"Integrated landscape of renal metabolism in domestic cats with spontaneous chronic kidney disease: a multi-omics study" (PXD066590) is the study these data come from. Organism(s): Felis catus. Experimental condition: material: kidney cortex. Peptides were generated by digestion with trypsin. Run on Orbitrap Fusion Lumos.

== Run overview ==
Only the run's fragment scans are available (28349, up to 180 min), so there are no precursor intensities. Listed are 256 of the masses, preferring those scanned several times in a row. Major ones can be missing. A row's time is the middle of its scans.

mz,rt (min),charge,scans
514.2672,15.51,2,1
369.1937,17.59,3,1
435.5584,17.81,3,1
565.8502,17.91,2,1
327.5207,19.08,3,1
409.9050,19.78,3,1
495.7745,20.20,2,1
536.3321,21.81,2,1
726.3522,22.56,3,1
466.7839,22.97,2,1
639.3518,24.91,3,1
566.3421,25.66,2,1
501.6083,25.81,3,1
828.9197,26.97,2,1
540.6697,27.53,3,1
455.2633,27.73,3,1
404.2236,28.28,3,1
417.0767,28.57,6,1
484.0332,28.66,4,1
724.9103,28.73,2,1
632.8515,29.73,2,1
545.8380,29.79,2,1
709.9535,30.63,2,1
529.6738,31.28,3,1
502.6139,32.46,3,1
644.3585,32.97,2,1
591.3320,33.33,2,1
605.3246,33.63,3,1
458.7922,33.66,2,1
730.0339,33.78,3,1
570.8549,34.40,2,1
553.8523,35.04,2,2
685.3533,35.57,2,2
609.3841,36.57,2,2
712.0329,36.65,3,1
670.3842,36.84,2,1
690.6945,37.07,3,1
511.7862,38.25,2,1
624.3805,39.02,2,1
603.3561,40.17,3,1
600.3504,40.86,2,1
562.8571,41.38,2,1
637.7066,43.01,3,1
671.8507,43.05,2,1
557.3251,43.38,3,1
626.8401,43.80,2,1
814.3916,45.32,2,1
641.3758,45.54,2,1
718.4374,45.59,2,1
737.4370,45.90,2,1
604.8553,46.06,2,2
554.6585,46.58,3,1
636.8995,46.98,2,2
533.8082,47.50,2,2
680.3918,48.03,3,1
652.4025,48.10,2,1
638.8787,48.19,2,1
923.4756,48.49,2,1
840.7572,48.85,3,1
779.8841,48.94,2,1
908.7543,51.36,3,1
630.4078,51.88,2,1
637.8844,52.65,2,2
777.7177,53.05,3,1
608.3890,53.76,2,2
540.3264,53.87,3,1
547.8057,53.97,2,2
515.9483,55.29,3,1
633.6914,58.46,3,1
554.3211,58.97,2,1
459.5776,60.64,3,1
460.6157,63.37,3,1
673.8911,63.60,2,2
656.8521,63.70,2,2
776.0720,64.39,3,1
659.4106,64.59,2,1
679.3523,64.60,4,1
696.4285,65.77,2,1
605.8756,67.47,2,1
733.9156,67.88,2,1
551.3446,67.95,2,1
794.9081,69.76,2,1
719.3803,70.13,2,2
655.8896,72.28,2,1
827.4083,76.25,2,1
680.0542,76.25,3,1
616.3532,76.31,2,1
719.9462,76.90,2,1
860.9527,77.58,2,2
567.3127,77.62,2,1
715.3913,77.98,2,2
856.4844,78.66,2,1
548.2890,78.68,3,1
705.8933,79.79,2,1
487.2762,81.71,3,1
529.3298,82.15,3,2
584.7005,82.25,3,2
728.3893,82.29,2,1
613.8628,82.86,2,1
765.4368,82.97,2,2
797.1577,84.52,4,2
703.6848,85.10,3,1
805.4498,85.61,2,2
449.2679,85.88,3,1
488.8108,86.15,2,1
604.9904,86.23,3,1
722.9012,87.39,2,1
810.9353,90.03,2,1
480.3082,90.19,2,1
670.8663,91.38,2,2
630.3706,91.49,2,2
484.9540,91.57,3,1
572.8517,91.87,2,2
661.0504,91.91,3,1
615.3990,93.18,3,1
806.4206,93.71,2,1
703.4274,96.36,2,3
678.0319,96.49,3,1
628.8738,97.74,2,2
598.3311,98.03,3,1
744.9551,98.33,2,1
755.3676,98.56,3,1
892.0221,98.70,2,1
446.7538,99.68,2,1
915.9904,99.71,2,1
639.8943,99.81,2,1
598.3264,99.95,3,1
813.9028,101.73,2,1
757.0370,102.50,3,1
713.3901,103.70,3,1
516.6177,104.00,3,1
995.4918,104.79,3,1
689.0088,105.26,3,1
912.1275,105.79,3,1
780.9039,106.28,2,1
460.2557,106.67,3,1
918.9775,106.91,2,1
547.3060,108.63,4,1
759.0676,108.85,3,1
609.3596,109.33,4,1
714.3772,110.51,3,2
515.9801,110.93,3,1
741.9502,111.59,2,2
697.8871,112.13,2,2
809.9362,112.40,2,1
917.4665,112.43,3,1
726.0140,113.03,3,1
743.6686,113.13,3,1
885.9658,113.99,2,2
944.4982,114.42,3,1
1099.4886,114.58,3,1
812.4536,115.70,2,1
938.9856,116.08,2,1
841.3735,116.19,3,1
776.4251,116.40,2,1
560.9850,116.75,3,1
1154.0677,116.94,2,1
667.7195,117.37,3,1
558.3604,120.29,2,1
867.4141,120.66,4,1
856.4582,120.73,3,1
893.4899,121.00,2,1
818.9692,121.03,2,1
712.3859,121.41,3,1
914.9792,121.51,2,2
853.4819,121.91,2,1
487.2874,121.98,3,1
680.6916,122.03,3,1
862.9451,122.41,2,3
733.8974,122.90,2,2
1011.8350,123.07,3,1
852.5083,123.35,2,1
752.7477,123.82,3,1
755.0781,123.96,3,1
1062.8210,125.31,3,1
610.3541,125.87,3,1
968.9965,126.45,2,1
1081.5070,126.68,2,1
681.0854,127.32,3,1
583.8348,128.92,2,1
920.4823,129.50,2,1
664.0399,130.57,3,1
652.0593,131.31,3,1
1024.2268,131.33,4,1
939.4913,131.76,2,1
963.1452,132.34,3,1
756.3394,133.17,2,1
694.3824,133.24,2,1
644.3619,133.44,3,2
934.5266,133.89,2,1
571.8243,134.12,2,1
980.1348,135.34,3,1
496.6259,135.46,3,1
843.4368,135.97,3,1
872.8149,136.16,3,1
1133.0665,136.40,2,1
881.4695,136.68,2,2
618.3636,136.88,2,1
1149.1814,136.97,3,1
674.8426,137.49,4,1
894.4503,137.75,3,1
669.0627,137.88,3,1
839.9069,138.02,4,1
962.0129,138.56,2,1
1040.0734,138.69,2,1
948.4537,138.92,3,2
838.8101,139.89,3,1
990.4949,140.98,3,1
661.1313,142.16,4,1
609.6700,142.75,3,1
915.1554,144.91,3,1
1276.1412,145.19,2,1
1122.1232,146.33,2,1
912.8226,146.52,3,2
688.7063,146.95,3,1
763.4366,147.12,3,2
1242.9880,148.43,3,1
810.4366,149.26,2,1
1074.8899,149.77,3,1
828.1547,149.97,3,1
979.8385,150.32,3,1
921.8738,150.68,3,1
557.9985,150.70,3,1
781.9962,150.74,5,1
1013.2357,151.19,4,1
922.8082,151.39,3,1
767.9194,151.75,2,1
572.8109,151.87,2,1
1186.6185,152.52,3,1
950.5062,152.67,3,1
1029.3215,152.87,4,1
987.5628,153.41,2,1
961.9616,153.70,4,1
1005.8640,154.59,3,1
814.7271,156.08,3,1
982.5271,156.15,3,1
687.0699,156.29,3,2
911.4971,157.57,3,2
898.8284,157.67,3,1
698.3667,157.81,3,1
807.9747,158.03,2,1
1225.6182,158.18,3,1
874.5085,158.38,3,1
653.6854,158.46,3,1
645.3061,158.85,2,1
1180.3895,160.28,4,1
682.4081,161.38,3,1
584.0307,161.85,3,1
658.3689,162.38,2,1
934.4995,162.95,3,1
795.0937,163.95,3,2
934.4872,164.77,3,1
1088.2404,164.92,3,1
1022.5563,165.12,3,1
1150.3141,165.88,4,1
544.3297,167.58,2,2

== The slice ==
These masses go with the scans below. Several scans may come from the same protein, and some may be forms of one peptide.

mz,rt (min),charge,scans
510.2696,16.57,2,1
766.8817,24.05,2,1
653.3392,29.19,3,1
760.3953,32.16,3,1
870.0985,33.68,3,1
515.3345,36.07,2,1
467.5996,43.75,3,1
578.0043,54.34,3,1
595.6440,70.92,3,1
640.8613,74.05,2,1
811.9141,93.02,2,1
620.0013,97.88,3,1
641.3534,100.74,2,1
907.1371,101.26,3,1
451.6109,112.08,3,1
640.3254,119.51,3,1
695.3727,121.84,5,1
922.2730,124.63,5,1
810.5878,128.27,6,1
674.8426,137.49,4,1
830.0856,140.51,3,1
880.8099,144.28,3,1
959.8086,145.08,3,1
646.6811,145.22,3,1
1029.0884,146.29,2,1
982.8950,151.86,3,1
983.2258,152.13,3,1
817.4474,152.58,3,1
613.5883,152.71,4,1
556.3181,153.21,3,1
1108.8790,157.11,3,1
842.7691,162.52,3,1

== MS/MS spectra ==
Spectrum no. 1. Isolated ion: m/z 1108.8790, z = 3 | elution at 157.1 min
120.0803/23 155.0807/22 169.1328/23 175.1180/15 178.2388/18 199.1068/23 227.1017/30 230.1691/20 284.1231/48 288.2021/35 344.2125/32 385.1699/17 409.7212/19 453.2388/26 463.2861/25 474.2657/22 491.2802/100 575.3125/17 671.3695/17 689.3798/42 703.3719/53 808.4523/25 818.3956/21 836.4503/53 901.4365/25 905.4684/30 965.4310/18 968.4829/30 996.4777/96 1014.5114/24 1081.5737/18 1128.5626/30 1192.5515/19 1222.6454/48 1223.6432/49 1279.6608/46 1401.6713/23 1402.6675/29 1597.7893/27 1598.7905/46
Fragment ions: 175.12 y1, 288.20 y2, 344.21 b1, 905.47 b5, 120.08 immonium F, 230.17 whole tag
Candidates, best first:
1. (+229.16)-NLDWFPRMRAM(+15.99)SLVSNEGEGEQNEIR at M+1	35%
2. (+229.16)-NLDWFPRM(+15.99)RAMSLVSNEGEGEQNEIR at M+1	20%
3. another sequence or form	45%
The fragments leave the site open.

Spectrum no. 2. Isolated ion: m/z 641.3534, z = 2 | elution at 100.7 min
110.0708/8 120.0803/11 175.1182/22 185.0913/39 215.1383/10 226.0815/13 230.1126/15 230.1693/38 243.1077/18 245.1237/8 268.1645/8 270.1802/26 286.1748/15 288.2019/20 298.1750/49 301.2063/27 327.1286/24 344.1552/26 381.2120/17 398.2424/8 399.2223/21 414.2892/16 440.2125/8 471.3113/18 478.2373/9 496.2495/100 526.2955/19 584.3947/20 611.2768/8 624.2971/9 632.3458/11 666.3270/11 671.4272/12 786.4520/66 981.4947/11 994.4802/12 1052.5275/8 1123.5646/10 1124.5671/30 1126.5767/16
Fragment ions: 175.12 y1, 496.25 y4, 611.28 y5, 981.49 y9, 301.21 b1, 414.29 b2, 471.31 b3, 584.39 b4, 671.43 b5, 786.45 b6, 245.12 y2-NH3, 478.24 y4-H2O, 632.35 parent-H2O^2, 120.08 immonium F, 230.17 whole tag
Candidates, best first:
1. (+229.16)-ALGLSN(+0.98)FSSR	99%

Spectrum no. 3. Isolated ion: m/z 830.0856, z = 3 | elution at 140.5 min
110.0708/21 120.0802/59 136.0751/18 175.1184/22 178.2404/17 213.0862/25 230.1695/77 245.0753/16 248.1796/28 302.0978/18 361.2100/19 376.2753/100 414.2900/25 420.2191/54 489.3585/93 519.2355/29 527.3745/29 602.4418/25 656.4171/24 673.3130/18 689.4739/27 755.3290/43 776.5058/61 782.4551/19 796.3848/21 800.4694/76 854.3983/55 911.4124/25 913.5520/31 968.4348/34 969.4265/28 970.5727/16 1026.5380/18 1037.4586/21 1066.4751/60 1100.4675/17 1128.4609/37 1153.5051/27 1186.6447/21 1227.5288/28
Fragment ions: 376.28 y1, 489.36 y2, 602.44 y3, 689.47 y4, 776.51 y5, 361.21 b1, 796.38 b5, 911.41 b6, 968.43 b7, 1128.46 b8, 1227.53 b9, 1100.47 a8, 302.10 internal DEG, 136.08 immonium Y, 230.17 whole tag
Candidates, best first:
1. (+229.16)-MYGSQDGC(+57.02)VDEGALSSILK(+229.16)	99%

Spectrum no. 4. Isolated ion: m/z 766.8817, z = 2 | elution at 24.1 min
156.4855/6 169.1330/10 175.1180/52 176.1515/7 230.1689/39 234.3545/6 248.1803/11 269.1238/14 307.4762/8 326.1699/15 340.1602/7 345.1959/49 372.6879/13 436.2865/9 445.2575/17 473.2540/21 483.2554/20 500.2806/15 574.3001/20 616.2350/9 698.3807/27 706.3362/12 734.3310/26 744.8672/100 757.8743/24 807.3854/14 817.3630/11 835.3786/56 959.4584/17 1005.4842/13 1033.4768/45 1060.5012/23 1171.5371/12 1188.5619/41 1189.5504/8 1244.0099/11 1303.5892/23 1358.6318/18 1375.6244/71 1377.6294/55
Fragment ions: 175.12 y1, 500.28 y4, 698.38 y6, 959.46 y8, 1060.50 y9, 1188.56 y10, 345.20 b1, 473.25 b2, 574.30 b3, 734.33 b4, 835.38 b5, 1033.48 b7, 1358.63 b10, 483.26 y4-NH3, 1171.54 y10-NH3, 817.36 b5-H2O, 445.26 a2, 706.34 a4, 807.39 a5, 1005.48 a7, 757.87 parent-H2O^2, 326.17 internal PVE, 230.17 whole tag
Candidates, best first:
1. (+229.16)-DQTC(+57.02)TPTPVER	99%

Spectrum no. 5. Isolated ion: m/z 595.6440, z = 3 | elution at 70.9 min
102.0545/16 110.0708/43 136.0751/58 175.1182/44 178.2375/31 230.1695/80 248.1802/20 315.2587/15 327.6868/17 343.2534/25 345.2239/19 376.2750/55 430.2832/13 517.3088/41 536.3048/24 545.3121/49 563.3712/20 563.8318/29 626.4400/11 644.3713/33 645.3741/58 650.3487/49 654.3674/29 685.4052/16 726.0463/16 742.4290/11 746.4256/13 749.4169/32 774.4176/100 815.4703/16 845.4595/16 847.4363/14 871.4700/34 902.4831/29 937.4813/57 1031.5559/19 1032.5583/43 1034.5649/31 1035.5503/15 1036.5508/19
Fragment ions: 175.12 y1, 517.31 y5, 654.37 y6, 327.69 y6^2, 685.41 b4, 742.43 b5, 871.47 b6, 102.05 immonium E, 110.07 immonium H, 230.17 whole tag
Candidates, best first:
1. (+229.16)-NLLDGEMEHSAALR	98%

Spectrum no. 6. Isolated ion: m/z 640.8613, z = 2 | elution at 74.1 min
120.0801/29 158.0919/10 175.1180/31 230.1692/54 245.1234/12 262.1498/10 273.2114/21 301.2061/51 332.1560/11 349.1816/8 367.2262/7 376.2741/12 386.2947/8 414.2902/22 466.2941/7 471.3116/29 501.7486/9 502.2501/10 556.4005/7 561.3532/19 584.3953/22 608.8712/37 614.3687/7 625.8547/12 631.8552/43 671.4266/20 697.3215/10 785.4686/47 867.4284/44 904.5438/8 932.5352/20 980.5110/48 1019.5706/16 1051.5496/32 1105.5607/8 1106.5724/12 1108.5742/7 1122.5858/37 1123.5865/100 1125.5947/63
Relative to scan 2, the neutral mass is about 0.98 Da lighter. The peaks in common include that scan's b1, b2, b3, b4, b5 and y1. Moved by the same mass: that scan's b6 to 785.47, y9 to 980.51.
Fragment ions: 175.12 y1, 262.15 y2, 349.18 y3, 697.32 y6, 867.43 y8, 980.51 y9, 301.21 b1, 414.29 b2, 471.31 b3, 584.40 b4, 671.43 b5, 785.47 b6, 932.54 b7, 1019.57 b8, 158.09 y1-NH3, 245.12 y2-NH3, 332.16 y3-NH3, 273.21 a1, 386.29 a2, 556.40 a4, 904.54 a7, 631.86 parent-H2O^2, 120.08 immonium F, 230.17 whole tag
Candidates, best first:
1. (+229.16)-ALGLSNFSSR	99%

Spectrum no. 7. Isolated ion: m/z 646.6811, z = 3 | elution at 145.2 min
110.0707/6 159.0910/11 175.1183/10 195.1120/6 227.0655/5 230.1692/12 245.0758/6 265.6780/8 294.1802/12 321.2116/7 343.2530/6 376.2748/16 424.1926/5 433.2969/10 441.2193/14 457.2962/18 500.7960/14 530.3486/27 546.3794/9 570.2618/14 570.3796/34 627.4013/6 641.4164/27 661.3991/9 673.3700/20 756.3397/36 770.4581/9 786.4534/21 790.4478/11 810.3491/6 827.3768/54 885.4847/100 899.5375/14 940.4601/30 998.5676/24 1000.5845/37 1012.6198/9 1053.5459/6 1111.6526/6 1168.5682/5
Fragment ions: 175.12 y1, 441.22 y3, 570.26 y4, 756.34 y5, 827.38 y6, 940.46 y7, 1053.55 y8, 1168.57 y9, 343.25 b1, 457.30 b2, 570.38 b3, 641.42 b4, 770.46 b5, 885.48 b6, 998.57 b7, 1111.65 b8, 424.19 y3-NH3, 810.35 y6-NH3, 227.07 internal ED-H2O, 245.08 internal ED, 110.07 immonium H, 159.09 immonium W, 230.17 whole tag
Candidates, best first:
1. (+229.16)-INLAEDILAWEHER	99%

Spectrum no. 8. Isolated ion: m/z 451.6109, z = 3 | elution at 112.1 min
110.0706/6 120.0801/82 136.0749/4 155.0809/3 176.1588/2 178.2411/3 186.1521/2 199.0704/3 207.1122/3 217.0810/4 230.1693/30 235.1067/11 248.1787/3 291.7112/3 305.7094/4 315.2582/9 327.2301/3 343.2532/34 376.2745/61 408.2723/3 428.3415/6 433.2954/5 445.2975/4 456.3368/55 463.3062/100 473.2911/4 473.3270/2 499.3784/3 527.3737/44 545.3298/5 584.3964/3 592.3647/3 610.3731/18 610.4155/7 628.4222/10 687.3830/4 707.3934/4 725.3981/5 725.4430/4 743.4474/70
Fragment ions: 376.27 y1, 463.31 y2, 610.37 y3, 725.40 y4, 343.25 b1, 456.34 b2, 527.37 b3, 628.42 b4, 743.45 b5, 445.30 y2-H2O, 592.36 y3-H2O, 707.39 y4-H2O, 610.42 b4-H2O, 725.44 b5-H2O, 315.26 a1, 428.34 a2, 499.38 a3, 199.07 internal TD-H2O, 207.11 internal FS-CO, 217.08 internal TD, 235.11 internal FS, 120.08 immonium F, 230.17 whole tag
Candidates, best first:
1. (+229.16)-LLATDFSK(+229.16)	99%

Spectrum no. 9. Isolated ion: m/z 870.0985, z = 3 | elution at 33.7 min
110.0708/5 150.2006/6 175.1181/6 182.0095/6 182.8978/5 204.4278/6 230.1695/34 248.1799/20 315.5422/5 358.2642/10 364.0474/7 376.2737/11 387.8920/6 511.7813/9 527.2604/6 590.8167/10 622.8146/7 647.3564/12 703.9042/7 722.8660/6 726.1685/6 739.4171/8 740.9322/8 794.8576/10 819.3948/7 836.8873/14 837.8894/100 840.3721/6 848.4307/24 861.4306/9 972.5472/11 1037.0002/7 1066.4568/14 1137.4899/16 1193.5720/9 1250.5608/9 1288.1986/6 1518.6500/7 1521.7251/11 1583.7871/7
Fragment ions: no ion series assigned
Candidates, best first: unidentified

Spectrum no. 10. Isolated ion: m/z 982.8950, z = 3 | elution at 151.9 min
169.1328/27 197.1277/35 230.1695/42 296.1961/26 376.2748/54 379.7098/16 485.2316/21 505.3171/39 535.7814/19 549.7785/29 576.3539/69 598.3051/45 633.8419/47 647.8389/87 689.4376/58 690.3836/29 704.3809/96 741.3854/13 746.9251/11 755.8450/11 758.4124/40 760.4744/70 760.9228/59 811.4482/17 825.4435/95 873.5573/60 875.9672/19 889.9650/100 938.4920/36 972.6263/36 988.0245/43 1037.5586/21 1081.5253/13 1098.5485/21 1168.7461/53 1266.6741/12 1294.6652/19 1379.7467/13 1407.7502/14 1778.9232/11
Fragment ions: 376.27 y1, 505.32 y2, 576.35 y3, 689.44 y4, 760.47 y5, 873.56 y6, 972.63 y7, 1168.75 y9, 758.41 b4, 379.71 b4^2, 1098.55 b7, 549.78 b7^2, 598.31 b8^2, 1294.67 b9, 647.84 b9^2, 1407.75 b10, 704.38 b10^2, 760.92 b11^2, 825.44 b12^2, 1778.92 b13, 889.97 b13^2, 938.49 b14^2, 988.02 b15^2, 1037.56 b16^2, 741.39 b4-NH3, 1081.53 b7-NH3, 1266.67 a9, 169.13 internal PV-CO, 197.13 internal PV, 296.20 internal PVV, 230.17 whole tag
Candidates, best first:
1. (+229.16)-AWRDPNEPVLLEEPVVLALAEK(+229.16)	99%

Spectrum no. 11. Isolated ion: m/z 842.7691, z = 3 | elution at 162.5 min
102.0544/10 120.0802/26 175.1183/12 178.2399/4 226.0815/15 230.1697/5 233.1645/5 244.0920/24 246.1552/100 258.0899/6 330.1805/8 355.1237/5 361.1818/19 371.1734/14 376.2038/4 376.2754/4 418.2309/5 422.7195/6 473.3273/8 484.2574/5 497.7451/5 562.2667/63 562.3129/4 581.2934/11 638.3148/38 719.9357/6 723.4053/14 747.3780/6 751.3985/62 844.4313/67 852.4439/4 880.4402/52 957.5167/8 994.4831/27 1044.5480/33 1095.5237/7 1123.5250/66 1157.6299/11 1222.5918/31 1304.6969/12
Fragment ions: 175.12 y1, 246.16 y2, 361.18 y3, 747.38 y6, 844.43 y7, 422.72 y7^2, 957.52 y8, 1044.55 y9, 1157.63 y10, 1304.70 y11, 418.23 b2, 581.29 b3, 638.31 b4, 751.40 b5, 880.44 b6, 994.48 b7, 1123.53 b8, 1222.59 b9, 723.41 a5, 852.44 a6, 1095.52 a8, 226.08 internal EN-H2O, 244.09 internal EN, 258.09 internal PC(+57.02), 371.17 internal LPC(+57.02), 484.26 internal LPC(+57.02)I, 102.05 immonium E, 120.08 immonium F, 230.17 whole tag
Candidates, best first:
1. (+229.16)-GMYGIENEVFLSLPC(+57.02)ILN(+0.98)AR	99%

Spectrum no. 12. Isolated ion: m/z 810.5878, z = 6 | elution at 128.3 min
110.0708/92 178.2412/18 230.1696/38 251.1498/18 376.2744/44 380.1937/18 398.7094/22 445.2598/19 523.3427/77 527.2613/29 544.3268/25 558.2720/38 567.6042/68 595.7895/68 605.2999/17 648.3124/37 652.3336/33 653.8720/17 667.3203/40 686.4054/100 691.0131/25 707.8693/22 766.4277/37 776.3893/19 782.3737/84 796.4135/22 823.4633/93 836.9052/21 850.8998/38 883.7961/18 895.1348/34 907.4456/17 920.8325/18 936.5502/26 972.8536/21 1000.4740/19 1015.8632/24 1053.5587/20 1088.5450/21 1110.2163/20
Fragment ions: 376.27 y1, 523.34 y2, 686.41 y3, 823.46 y4, 936.55 y5, 653.87 y8^2, 766.43 y10^2, 1088.55 y16^2, 920.83 y19^3, 972.85 y21^3, 1015.86 y22^3, 1053.56 y23^3, 445.26 b2, 544.33 b3, 796.41 b5, 398.71 b5^2, 527.26 b7^2, 595.79 b8^2, 652.33 b9^2, 782.37 b11^2, 850.90 b12^2, 567.60 b12^3, 907.45 b13^2, 605.30 b13^3, 648.31 b14^3, 1000.47 b15^2, 667.32 b15^3, 895.13 b19^3, 251.15 internal HI, 380.19 internal EHI, 110.07 immonium H, 230.17 whole tag
Candidates, best first:
1. (+229.16)-NTVHDQEHIMEHLEGVINK(+229.16)PEAEMSPQELQLHYFK(+229.16)	99%

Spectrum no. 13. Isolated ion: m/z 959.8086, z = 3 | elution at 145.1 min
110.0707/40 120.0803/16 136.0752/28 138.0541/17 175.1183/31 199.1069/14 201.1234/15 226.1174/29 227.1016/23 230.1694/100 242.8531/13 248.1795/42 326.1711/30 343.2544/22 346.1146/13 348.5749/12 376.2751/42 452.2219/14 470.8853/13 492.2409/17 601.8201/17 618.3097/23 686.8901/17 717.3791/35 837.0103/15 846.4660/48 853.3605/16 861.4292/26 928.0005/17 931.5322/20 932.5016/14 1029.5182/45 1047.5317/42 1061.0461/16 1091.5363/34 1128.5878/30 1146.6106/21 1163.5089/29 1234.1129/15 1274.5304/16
Fragment ions: 175.12 y1, 492.24 y4, 1163.51 y10, 343.25 b1, 618.31 b3, 717.38 b4, 861.43 b6, 1047.53 b8, 1146.61 b9, 1029.52 b8-H2O, 1128.59 b9-H2O, 326.17 internal VPE, 230.17 whole tag
Candidates, best first:
1. (+229.16)-LDC(+57.02)VSGVSVPEVLEGNEELESTER at M+1	90%

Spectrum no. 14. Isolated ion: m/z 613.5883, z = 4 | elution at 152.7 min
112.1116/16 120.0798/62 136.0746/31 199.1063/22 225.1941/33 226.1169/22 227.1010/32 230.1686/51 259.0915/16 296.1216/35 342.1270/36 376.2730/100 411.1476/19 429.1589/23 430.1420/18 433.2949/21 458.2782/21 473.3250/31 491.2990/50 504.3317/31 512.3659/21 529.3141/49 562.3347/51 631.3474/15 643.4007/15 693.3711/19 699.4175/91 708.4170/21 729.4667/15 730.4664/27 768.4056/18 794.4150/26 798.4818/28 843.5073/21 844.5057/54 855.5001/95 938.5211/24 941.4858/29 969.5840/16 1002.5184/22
Fragment ions: 376.27 y1, 491.30 y2, 562.33 y3, 693.37 y4, 794.42 y5, 941.49 y6, 458.28 b2, 529.31 b3, 699.42 b5, 798.48 b6, 855.50 b7, 199.11 internal PE-CO, 227.10 internal PE, 342.13 internal PED, 429.16 internal PEDS, 120.08 immonium F, 230.17 whole tag
Candidates, best first:
1. (+229.16)-EVALGVGIPEDSIFTMADK(+229.16) at M+1	99%

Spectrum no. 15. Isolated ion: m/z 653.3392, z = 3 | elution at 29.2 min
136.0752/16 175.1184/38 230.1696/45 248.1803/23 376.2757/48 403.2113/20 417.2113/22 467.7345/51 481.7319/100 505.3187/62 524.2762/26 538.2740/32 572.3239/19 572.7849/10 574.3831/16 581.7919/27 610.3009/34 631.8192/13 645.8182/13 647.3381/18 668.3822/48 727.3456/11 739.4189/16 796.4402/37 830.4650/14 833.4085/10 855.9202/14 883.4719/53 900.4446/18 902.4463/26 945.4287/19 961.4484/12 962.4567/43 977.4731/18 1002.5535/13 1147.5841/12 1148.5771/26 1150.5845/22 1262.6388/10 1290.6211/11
Fragment ions: 376.28 y1, 505.32 y2, 668.38 y3, 739.42 y4, 796.44 y5, 883.47 y6, 833.41 b5, 417.21 b5^2, 962.46 b6, 481.73 b6^2, 538.27 b7^2, 581.79 b8^2, 610.30 b9^2, 1290.62 b10, 645.82 b10^2, 727.35 b11^2, 945.43 b6-NH3, 572.78 b8-H2O^2, 1262.64 a10, 647.34 parent-H2O^3, 136.08 immonium Y, 230.17 whole tag
Candidates, best first:
1. (+229.16)-RGTC(+57.02)EEISGAYEK(+229.16)	99%

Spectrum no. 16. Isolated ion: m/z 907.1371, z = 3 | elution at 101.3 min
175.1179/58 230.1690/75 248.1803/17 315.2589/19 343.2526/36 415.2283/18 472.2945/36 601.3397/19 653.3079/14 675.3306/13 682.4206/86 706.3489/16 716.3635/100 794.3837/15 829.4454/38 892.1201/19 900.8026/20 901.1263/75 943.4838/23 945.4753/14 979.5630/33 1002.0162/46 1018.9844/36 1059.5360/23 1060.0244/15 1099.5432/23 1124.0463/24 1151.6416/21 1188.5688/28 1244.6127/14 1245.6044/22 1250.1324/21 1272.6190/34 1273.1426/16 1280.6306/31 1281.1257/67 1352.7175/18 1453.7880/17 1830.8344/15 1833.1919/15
Fragment ions: no ion series assigned
Candidates, best first: not identified

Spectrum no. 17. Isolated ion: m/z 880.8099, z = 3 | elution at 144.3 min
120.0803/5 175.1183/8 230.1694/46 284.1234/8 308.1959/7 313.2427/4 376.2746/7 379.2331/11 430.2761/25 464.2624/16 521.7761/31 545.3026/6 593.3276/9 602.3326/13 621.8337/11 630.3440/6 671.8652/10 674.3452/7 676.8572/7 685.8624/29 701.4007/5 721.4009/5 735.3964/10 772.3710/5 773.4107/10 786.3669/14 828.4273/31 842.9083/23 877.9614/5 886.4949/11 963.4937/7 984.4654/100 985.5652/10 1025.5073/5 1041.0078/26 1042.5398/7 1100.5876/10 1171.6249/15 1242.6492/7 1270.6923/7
Fragment ions: 175.12 y1, 430.28 y4, 545.30 y5, 674.35 y6, 773.41 y7, 886.49 y8, 985.57 y9, 1100.59 y10, 1171.62 y11, 1270.69 y12, 464.26 b7^2, 1042.54 b8, 521.78 b8^2, 1242.65 b10, 621.83 b10^2, 685.86 b11^2, 735.40 b12^2, 828.43 b14^2, 877.96 b15^2, 676.86 b11-H2O^2, 230.17 whole tag
Candidates, best first:
1. (+229.16)-GGRVVNDDLSQVADVLVEDGVVR	99%

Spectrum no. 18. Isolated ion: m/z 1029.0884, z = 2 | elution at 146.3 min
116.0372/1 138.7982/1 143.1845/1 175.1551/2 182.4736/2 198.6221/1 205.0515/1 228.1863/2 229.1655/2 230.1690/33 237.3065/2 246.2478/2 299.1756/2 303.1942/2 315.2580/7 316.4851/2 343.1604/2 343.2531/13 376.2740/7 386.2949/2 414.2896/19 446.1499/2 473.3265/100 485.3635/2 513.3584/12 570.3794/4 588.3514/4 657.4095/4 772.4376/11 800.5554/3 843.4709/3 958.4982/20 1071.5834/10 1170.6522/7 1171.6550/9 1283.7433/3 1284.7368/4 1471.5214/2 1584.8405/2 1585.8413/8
Fragment ions: 376.27 y1, 473.33 y2, 588.35 y3, 343.25 b1, 414.29 b2, 513.36 b3, 570.38 b4, 657.41 b5, 772.44 b6, 843.47 b7, 958.50 b8, 1071.58 b9, 1170.65 b10, 1283.74 b11, 1584.84 b13, 315.26 a1, 386.29 a2, 485.36 a3, 230.17 whole tag, 1171.66 b10 isotope, 1284.74 b11 isotope
Candidates, best first:
1. (+229.16)-IAVGSDADIVIWDPK(+229.16)	99%

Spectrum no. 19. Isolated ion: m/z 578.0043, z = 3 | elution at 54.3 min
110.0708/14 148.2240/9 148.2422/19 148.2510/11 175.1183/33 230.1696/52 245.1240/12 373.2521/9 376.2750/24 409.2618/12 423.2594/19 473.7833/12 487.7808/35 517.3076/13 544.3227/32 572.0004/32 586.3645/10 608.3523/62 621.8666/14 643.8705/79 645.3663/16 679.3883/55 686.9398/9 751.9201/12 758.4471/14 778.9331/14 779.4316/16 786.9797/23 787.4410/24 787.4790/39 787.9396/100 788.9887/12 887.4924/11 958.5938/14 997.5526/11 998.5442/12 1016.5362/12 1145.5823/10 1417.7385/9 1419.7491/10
Fragment ions: 175.12 y1, 517.31 y5, 645.37 y6, 758.45 y7, 887.49 y8, 1016.54 y9, 1145.58 y10, 423.26 b3^2, 487.78 b4^2, 544.32 b5^2, 608.35 b6^2, 643.87 b7^2, 679.39 b8^2, 245.12 y2-NH3, 572.00 parent-H2O^3, 230.17 whole tag
Candidates, best first:
1. (+229.16)-K(+229.16)EEELQAALSR	99%

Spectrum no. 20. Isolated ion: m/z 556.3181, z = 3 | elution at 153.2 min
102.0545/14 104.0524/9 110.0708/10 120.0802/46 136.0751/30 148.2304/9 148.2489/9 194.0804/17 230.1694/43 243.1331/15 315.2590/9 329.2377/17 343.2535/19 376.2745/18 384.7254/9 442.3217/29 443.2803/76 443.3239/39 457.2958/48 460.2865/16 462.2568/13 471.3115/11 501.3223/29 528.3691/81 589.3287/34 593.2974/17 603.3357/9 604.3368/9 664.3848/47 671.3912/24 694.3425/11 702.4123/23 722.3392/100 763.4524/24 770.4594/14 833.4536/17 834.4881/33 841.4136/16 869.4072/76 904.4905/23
Fragment ions: 460.29 y4, 589.33 y5, 702.41 y6, 833.45 y7, 904.49 y8, 501.32 b3, 664.38 b4, 763.45 b5, 834.49 b6, 102.05 immonium E, 104.05 immonium M, 136.08 immonium Y, 230.17 whole tag
Candidates, best first:
1. (+229.16)-SAIYVAMIETLAR	99%

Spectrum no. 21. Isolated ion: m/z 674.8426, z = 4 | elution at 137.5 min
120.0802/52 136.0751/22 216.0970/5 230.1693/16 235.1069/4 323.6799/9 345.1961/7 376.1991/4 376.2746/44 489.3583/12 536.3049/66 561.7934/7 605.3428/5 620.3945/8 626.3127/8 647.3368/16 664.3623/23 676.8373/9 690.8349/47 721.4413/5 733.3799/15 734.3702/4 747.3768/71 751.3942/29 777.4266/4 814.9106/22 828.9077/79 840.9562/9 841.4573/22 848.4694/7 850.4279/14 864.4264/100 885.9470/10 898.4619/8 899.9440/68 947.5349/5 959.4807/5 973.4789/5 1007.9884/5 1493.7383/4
Fragment ions: 376.27 y1, 536.30 y2, 664.36 y3, 751.39 y4, 376.20 y4^2, 898.46 y5, 345.20 b1, 561.79 b7^2, 626.31 b8^2, 690.83 b9^2, 1493.74 b10, 747.38 b10^2, 828.91 b11^2, 864.43 b12^2, 899.94 b13^2, 973.48 b14^2, 647.34 y3-NH3, 733.38 y4-H2O, 734.37 b4-H2O, 1007.99 b15-H2O^2, 216.10 internal SQ, 235.11 internal YA, 120.08 immonium F, 136.08 immonium Y, 230.17 whole tag
Candidates, best first:
1. (+229.16)-DLYMVRDEELYAAFSQC(+57.02)K(+229.16)	99%

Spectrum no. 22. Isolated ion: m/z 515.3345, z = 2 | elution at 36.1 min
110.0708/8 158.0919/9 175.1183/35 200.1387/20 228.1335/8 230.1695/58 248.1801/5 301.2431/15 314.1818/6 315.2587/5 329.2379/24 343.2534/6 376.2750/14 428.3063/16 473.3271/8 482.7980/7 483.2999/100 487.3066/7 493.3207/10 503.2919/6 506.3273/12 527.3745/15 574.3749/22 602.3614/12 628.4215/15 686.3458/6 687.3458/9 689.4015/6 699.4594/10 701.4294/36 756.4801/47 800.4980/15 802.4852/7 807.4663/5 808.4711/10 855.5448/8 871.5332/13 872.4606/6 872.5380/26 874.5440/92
Fragment ions: 175.12 y1, 503.29 y5, 602.36 y6, 701.43 y7, 329.24 b1, 428.31 b2, 527.37 b3, 628.42 b4, 699.46 b5, 756.48 b6, 855.54 b7, 158.09 y1-NH3, 314.18 y3-NH3, 301.24 a1, 506.33 parent-H2O^2, 228.13 internal AGV, 230.17 whole tag
Candidates, best first:
1. (+229.16)-VVVTAGVR	99%

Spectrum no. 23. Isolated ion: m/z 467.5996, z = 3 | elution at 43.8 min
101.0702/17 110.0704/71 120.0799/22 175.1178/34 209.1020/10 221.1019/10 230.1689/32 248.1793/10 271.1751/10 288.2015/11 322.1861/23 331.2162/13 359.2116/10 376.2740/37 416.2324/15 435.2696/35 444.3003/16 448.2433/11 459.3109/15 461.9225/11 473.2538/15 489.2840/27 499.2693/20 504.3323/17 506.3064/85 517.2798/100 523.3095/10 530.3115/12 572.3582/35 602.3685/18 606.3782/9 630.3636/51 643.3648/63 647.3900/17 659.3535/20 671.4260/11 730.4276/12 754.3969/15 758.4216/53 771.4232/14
Fragment ions: 175.12 y1, 288.20 y2, 435.27 y3, 506.31 y4, 643.36 y5, 322.19 y5^2, 771.42 y6, 359.21 b1, 416.23 b2, 517.28 b3, 630.36 b4, 758.42 b5, 448.24 b6^2, 271.18 y2-NH3, 754.40 y6-NH3, 499.27 b3-H2O, 331.22 a1, 489.28 a3, 602.37 a4, 730.43 a5, 461.92 parent-NH3^3, 209.10 internal HA, 101.07 immonium Q, 110.07 immonium H, 120.08 immonium F, 230.17 whole tag
Candidates, best first:
1. (+229.16)-EGTLQHAFLR	99%

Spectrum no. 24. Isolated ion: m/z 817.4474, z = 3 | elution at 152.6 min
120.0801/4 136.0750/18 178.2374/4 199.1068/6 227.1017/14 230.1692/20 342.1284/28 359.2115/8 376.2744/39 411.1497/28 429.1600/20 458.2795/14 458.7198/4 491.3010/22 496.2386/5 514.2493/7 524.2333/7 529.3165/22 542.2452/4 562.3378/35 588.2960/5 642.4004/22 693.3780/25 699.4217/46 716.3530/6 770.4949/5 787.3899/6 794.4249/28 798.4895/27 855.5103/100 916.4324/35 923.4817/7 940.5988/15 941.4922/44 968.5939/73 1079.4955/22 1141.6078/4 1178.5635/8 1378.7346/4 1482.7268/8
Fragment ions: 376.27 y1, 491.30 y2, 562.34 y3, 693.38 y4, 794.42 y5, 941.49 y6, 1141.61 y8, 1482.73 y11, 359.21 b1, 458.28 b2, 529.32 b3, 642.40 b4, 699.42 b5, 798.49 b6, 855.51 b7, 968.59 b8, 923.48 y6-H2O, 1378.73 b12-H2O, 770.49 a6, 940.60 a8, 199.11 internal PE-CO, 227.10 internal PE, 342.13 internal PED, 429.16 internal PEDS, 542.25 internal PEDSI, 120.08 immonium F, 230.17 whole tag
Candidates, best first:
1. (+229.16)-EVALGVGIPEDSIFTMADK(+229.16)	99%

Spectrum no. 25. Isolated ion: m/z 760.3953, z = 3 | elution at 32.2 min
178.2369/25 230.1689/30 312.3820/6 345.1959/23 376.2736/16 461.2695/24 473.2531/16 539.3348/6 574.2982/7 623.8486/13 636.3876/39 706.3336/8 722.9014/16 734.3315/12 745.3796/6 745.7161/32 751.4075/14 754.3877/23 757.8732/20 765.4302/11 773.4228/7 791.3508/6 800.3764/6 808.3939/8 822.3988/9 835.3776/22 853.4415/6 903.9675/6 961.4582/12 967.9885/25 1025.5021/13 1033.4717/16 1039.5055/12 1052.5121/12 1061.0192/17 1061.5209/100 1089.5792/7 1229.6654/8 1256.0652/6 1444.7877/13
Against scan 4, this peptide measures about 746.42 Da heavier. Recurring here: scan 4's b1, b2, b3, b4, b5 and b7. Moved by the same mass: that scan's y6 to 1444.79 (y10 here).
Fragment ions: 376.27 y1, 539.33 y2, 636.39 y3, 765.43 y4, 461.27 y5^2, 623.85 y8^2, 1444.79 y10, 722.90 y10^2, 773.42 y11^2, 853.44 y12^2, 903.97 y13^2, 967.99 y14^2, 345.20 b1, 473.25 b2, 574.30 b3, 734.33 b4, 835.38 b5, 1033.47 b7, 757.87 b11^2, 822.40 b12^2, 1229.67 y8-NH3, 706.33 a4, 754.39 parent-H2O^3, 230.17 whole tag
Candidates, best first:
1. (+229.16)-DQTC(+57.02)TPTPVEREPYK(+229.16)	99%

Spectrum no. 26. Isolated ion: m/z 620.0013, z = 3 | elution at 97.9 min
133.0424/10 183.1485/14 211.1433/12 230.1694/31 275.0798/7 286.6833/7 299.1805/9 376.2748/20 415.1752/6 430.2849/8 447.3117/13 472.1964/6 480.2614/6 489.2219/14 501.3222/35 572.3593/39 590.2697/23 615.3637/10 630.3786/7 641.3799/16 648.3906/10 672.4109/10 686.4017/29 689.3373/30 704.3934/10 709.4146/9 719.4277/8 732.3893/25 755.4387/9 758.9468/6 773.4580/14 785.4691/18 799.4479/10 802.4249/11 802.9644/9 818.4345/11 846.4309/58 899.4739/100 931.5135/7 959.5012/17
Fragment ions: 489.22 y4, 590.27 y5, 689.34 y6, 802.42 y7, 899.47 y8, 430.28 b2, 501.32 b3, 572.36 b4, 732.39 b5, 846.43 b6, 415.18 y3-NH3, 472.20 y4-NH3, 704.39 a5, 818.43 a6, 183.15 internal LP-CO, 211.14 internal LP, 275.08 internal C(+57.02)N, 133.04 immonium C(cam), 230.17 whole tag
Candidates, best first:
1. (+229.16)-TVAAC(+57.02)NLPIVTGPC(+57.02)R	99%

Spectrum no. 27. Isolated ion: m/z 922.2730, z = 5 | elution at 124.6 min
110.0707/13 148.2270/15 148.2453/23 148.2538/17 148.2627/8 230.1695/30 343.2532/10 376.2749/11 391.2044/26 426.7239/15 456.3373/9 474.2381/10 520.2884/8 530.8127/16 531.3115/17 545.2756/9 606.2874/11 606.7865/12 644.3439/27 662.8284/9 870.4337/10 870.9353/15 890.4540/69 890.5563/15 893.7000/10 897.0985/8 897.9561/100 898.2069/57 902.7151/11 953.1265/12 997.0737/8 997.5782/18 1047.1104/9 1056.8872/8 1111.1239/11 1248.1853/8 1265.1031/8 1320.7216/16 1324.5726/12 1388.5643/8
Fragment ions: 520.29 y6^2, 997.07 y13^2, 1111.12 y15^2, 474.24 b2, 545.28 b3, 644.34 b4, 391.20 b5^2, 426.72 b6^2, 606.29 b9^2, 662.83 b10^2, 110.07 immonium H, 230.17 whole tag, 606.79 b9^2 isotope, 997.58 y13^2 isotope
Candidates, best first:
1. (+229.16)-EDAVHAMNNLN(+0.98)GTELEGSC(+57.02)LEVTLAK(+229.16)PVDK(+229.16)EQYSR at M+1	85%
2. another sequence or form	15%

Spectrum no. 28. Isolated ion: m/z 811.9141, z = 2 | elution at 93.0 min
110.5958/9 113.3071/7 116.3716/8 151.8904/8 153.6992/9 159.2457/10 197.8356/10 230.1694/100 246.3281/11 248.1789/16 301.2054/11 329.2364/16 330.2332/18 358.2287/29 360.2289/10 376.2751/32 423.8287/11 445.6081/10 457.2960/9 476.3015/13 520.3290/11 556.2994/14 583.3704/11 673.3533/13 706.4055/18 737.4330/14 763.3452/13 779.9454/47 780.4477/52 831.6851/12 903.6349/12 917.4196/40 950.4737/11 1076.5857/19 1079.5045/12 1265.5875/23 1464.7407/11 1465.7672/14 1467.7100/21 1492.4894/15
Fragment ions: 376.28 y1, 520.33 y3, 706.41 y4, 950.47 y6, 1079.50 y7, 1265.59 y8, 358.23 b1, 673.35 b3, 917.42 b5, 330.23 a1, 230.17 whole tag
Candidates, best first:
1. (+229.16)-QWEEDWGSK(+229.16)	99%

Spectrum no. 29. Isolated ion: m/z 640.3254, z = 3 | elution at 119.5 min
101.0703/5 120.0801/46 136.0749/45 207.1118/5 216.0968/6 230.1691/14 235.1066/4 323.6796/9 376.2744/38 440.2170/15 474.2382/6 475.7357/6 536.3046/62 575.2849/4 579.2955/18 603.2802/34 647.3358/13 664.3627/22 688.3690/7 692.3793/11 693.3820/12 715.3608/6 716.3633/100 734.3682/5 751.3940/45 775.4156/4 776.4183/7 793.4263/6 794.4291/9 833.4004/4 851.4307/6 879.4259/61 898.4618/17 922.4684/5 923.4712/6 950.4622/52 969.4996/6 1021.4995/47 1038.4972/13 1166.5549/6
Compared with scan 21, this peptide measures about 777.39 Da lighter. Shared peaks include scan 21's y1, y2, y3, y4 and y5. Shifted by that mass: that scan's b10 to 716.36 (b4 here).
Fragment ions: 376.27 y1, 536.30 y2, 664.36 y3, 751.39 y4, 898.46 y5, 969.50 y6, 474.24 b2, 603.28 b3, 716.36 b4, 879.43 b5, 950.46 b6, 1021.50 b7, 647.34 y3-NH3, 734.37 y4-NH3, 575.28 a3, 688.37 a4, 851.43 a5, 922.47 a6, 207.11 internal YA-CO, 216.10 internal SQ, 235.11 internal YA, 101.07 immonium Q, 120.08 immonium F, 136.07 immonium Y, 230.17 whole tag
Candidates, best first:
1. (+229.16)-DEELYAAFSQC(+57.02)K(+229.16)	99%

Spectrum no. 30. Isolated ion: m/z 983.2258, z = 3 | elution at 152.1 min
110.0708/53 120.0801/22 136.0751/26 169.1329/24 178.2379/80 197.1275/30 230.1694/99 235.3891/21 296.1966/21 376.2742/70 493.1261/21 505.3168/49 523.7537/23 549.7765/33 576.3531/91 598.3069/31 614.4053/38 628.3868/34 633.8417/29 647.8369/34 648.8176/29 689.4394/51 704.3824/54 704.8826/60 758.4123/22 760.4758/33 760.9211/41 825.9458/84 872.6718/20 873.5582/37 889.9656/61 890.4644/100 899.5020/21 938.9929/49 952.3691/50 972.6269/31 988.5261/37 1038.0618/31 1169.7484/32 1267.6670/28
Fragment ions: no ion series assigned
Candidates, best first: unidentified

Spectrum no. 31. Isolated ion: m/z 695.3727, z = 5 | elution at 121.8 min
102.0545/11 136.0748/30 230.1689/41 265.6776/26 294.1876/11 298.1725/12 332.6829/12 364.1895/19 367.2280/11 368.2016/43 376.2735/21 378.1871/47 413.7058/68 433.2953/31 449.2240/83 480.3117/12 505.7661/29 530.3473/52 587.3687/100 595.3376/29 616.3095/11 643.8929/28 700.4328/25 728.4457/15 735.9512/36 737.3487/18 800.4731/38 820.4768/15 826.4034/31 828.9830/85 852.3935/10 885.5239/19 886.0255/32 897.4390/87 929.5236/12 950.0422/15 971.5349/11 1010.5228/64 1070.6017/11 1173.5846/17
Fragment ions: 376.27 y1, 433.30 y2, 530.35 y3, 265.68 y3^2, 587.37 y4, 294.19 y4^2, 800.47 y6, 929.52 y7, 643.89 y8^2, 700.43 y9^2, 735.95 y10^2, 828.98 y12^2, 885.52 y13^2, 950.04 y14^2, 367.23 b1, 480.31 b2, 595.34 b3, 298.17 b3^2, 378.19 b4^2, 826.40 b5, 413.71 b5^2, 897.44 b6, 449.22 b6^2, 1010.52 b7, 505.77 b7^2, 1173.58 b8, 737.35 b11^2, 852.39 b13^2, 820.48 y12-NH3^2, 102.05 immonium E, 136.07 immonium Y, 230.17 whole tag, 886.03 y13^2 isotope
Candidates, best first:
1. (+229.16)-HIDC(+57.02)AAIYGNETEIGEALK(+229.16)ENVGPGK(+229.16)	99%

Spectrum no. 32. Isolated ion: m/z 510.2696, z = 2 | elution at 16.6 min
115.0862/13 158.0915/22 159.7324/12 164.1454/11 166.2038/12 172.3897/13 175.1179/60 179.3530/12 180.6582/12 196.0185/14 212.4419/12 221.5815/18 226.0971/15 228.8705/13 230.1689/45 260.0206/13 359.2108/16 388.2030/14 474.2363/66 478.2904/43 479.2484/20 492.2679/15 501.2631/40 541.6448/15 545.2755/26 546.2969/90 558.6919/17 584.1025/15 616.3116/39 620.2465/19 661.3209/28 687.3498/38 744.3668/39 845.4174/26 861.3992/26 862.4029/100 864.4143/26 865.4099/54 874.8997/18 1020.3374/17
Fragment ions: 175.12 y1, 546.30 y6, 661.32 y7, 359.21 b1, 474.24 b2, 545.28 b3, 616.31 b4, 687.35 b5, 744.37 b6, 845.42 b7, 158.09 y1-NH3, 501.26 parent-H2O^2, 230.17 whole tag
Candidates, best first:
1. (+229.16)-EDAAAGTR	99%

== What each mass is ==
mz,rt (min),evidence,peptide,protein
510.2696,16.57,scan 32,(+229.16)-EDAAAGTR,DPYS
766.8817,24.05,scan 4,(+229.16)-DQTC(+57.02)TPTPVER,DPYS
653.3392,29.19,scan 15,(+229.16)-RGTC(+57.02)EEISGAYEK(+229.16),AMBP
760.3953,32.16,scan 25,(+229.16)-DQTC(+57.02)TPTPVEREPYK(+229.16),DPYS
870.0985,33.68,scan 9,unknown,-
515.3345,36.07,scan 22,(+229.16)-VVVTAGVR,LDHB
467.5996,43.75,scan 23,(+229.16)-EGTLQHAFLR,NCLN
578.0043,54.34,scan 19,(+229.16)-K(+229.16)EEELQAALSR,MYH11
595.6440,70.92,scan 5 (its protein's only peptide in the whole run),(+229.16)-NLLDGEMEHSAALR,SNX29 (rests on one peptide)
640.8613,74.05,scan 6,(+229.16)-ALGLSNFSSR,AKR1A1
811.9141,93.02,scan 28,(+229.16)-QWEEDWGSK(+229.16),USH1C
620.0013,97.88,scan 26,(+229.16)-TVAAC(+57.02)NLPIVTGPC(+57.02)R,AMBP
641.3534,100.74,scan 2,(+229.16)-ALGLSN(+0.98)FSSR,AKR1A1
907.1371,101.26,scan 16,unknown,-
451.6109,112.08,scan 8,(+229.16)-LLATDFSK(+229.16),AMBP
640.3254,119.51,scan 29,(+229.16)-DEELYAAFSQC(+57.02)K(+229.16),DPYS
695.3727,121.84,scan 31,(+229.16)-HIDC(+57.02)AAIYGNETEIGEALK(+229.16)ENVGPGK(+229.16),AKR1A1
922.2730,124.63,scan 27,(+229.16)-EDAVHAMNNLN(+0.98)GTELEGSC(+57.02)LEVTLAK(+229.16)PVDK(+229.16)EQYSR at M+1,RBM47
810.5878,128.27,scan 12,(+229.16)-NTVHDQEHIMEHLEGVINK(+229.16)PEAEMSPQELQLHYFK(+229.16),"Multiple coagulation factor deficiency 2, ER cargo receptor complex subunit (A0ABI7X503)"
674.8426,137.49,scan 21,(+229.16)-DLYMVRDEELYAAFSQC(+57.02)K(+229.16),DPYS
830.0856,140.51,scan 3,(+229.16)-MYGSQDGC(+57.02)VDEGALSSILK(+229.16),LPCAT1
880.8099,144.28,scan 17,(+229.16)-GGRVVNDDLSQVADVLVEDGVVR,DPYS
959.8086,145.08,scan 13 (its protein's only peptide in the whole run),(+229.16)-LDC(+57.02)VSGVSVPEVLEGNEELESTER at M+1,ITPR3 (rests on one peptide)
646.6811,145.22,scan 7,(+229.16)-INLAEDILAWEHER,NCLN
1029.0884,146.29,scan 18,(+229.16)-IAVGSDADIVIWDPK(+229.16),DPYS
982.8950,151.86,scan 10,(+229.16)-AWRDPNEPVLLEEPVVLALAEK(+229.16),AKR1A1
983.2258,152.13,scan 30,unknown,-
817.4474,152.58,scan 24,(+229.16)-EVALGVGIPEDSIFTMADK(+229.16),AMBP
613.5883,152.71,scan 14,(+229.16)-EVALGVGIPEDSIFTMADK(+229.16) at M+1,AMBP
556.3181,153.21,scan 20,(+229.16)-SAIYVAMIETLAR,ACAD11
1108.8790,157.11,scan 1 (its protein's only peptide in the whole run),(+229.16)-NLDWFPRMRAM(+15.99)SLVSNEGEGEQNEIR at M+1 (only a guess),"ITPR3, if the peptide is right (rests on one peptide)"
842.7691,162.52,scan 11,(+229.16)-GMYGIENEVFLSLPC(+57.02)ILN(+0.98)AR,LDHB

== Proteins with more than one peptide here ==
- Scans 2, 6, 10 and 31: 3 peptides of Aldo-keto reductase family 1 member A1 (AKR1A1, A0ABI8A0B5). These scans cover residues 43-68, 158-167 and 219-240 of its 325 residues.
- Scans 4, 17, 18, 21, 25, 29 and 32: 7 peptides of Dihydropyrimidinase (DPYS, I4DDA6). These scans cover residues 11-33, 166-183, 395-409, 480-494 and 507-514 of its 519 residues.
- Scans 7 and 23: 2 peptides of Nicalin (NCLN, A0ABI8ARF0). These scans cover residues 330-339 and 361-374 of its 563 residues.
- Scans 8, 14, 15, 24 and 26: 4 peptides of Protein AMBP (AMBP, E1CJT2). These scans cover residues 88-100, 167-185, 219-226 and 283-297 of its 352 residues.
- Scans 11 and 22: 2 peptides of L-lactate dehydrogenase (LDHB, A0ABI7YQD8). These scans cover residues 110-117 and 297-316 of its 351 residues.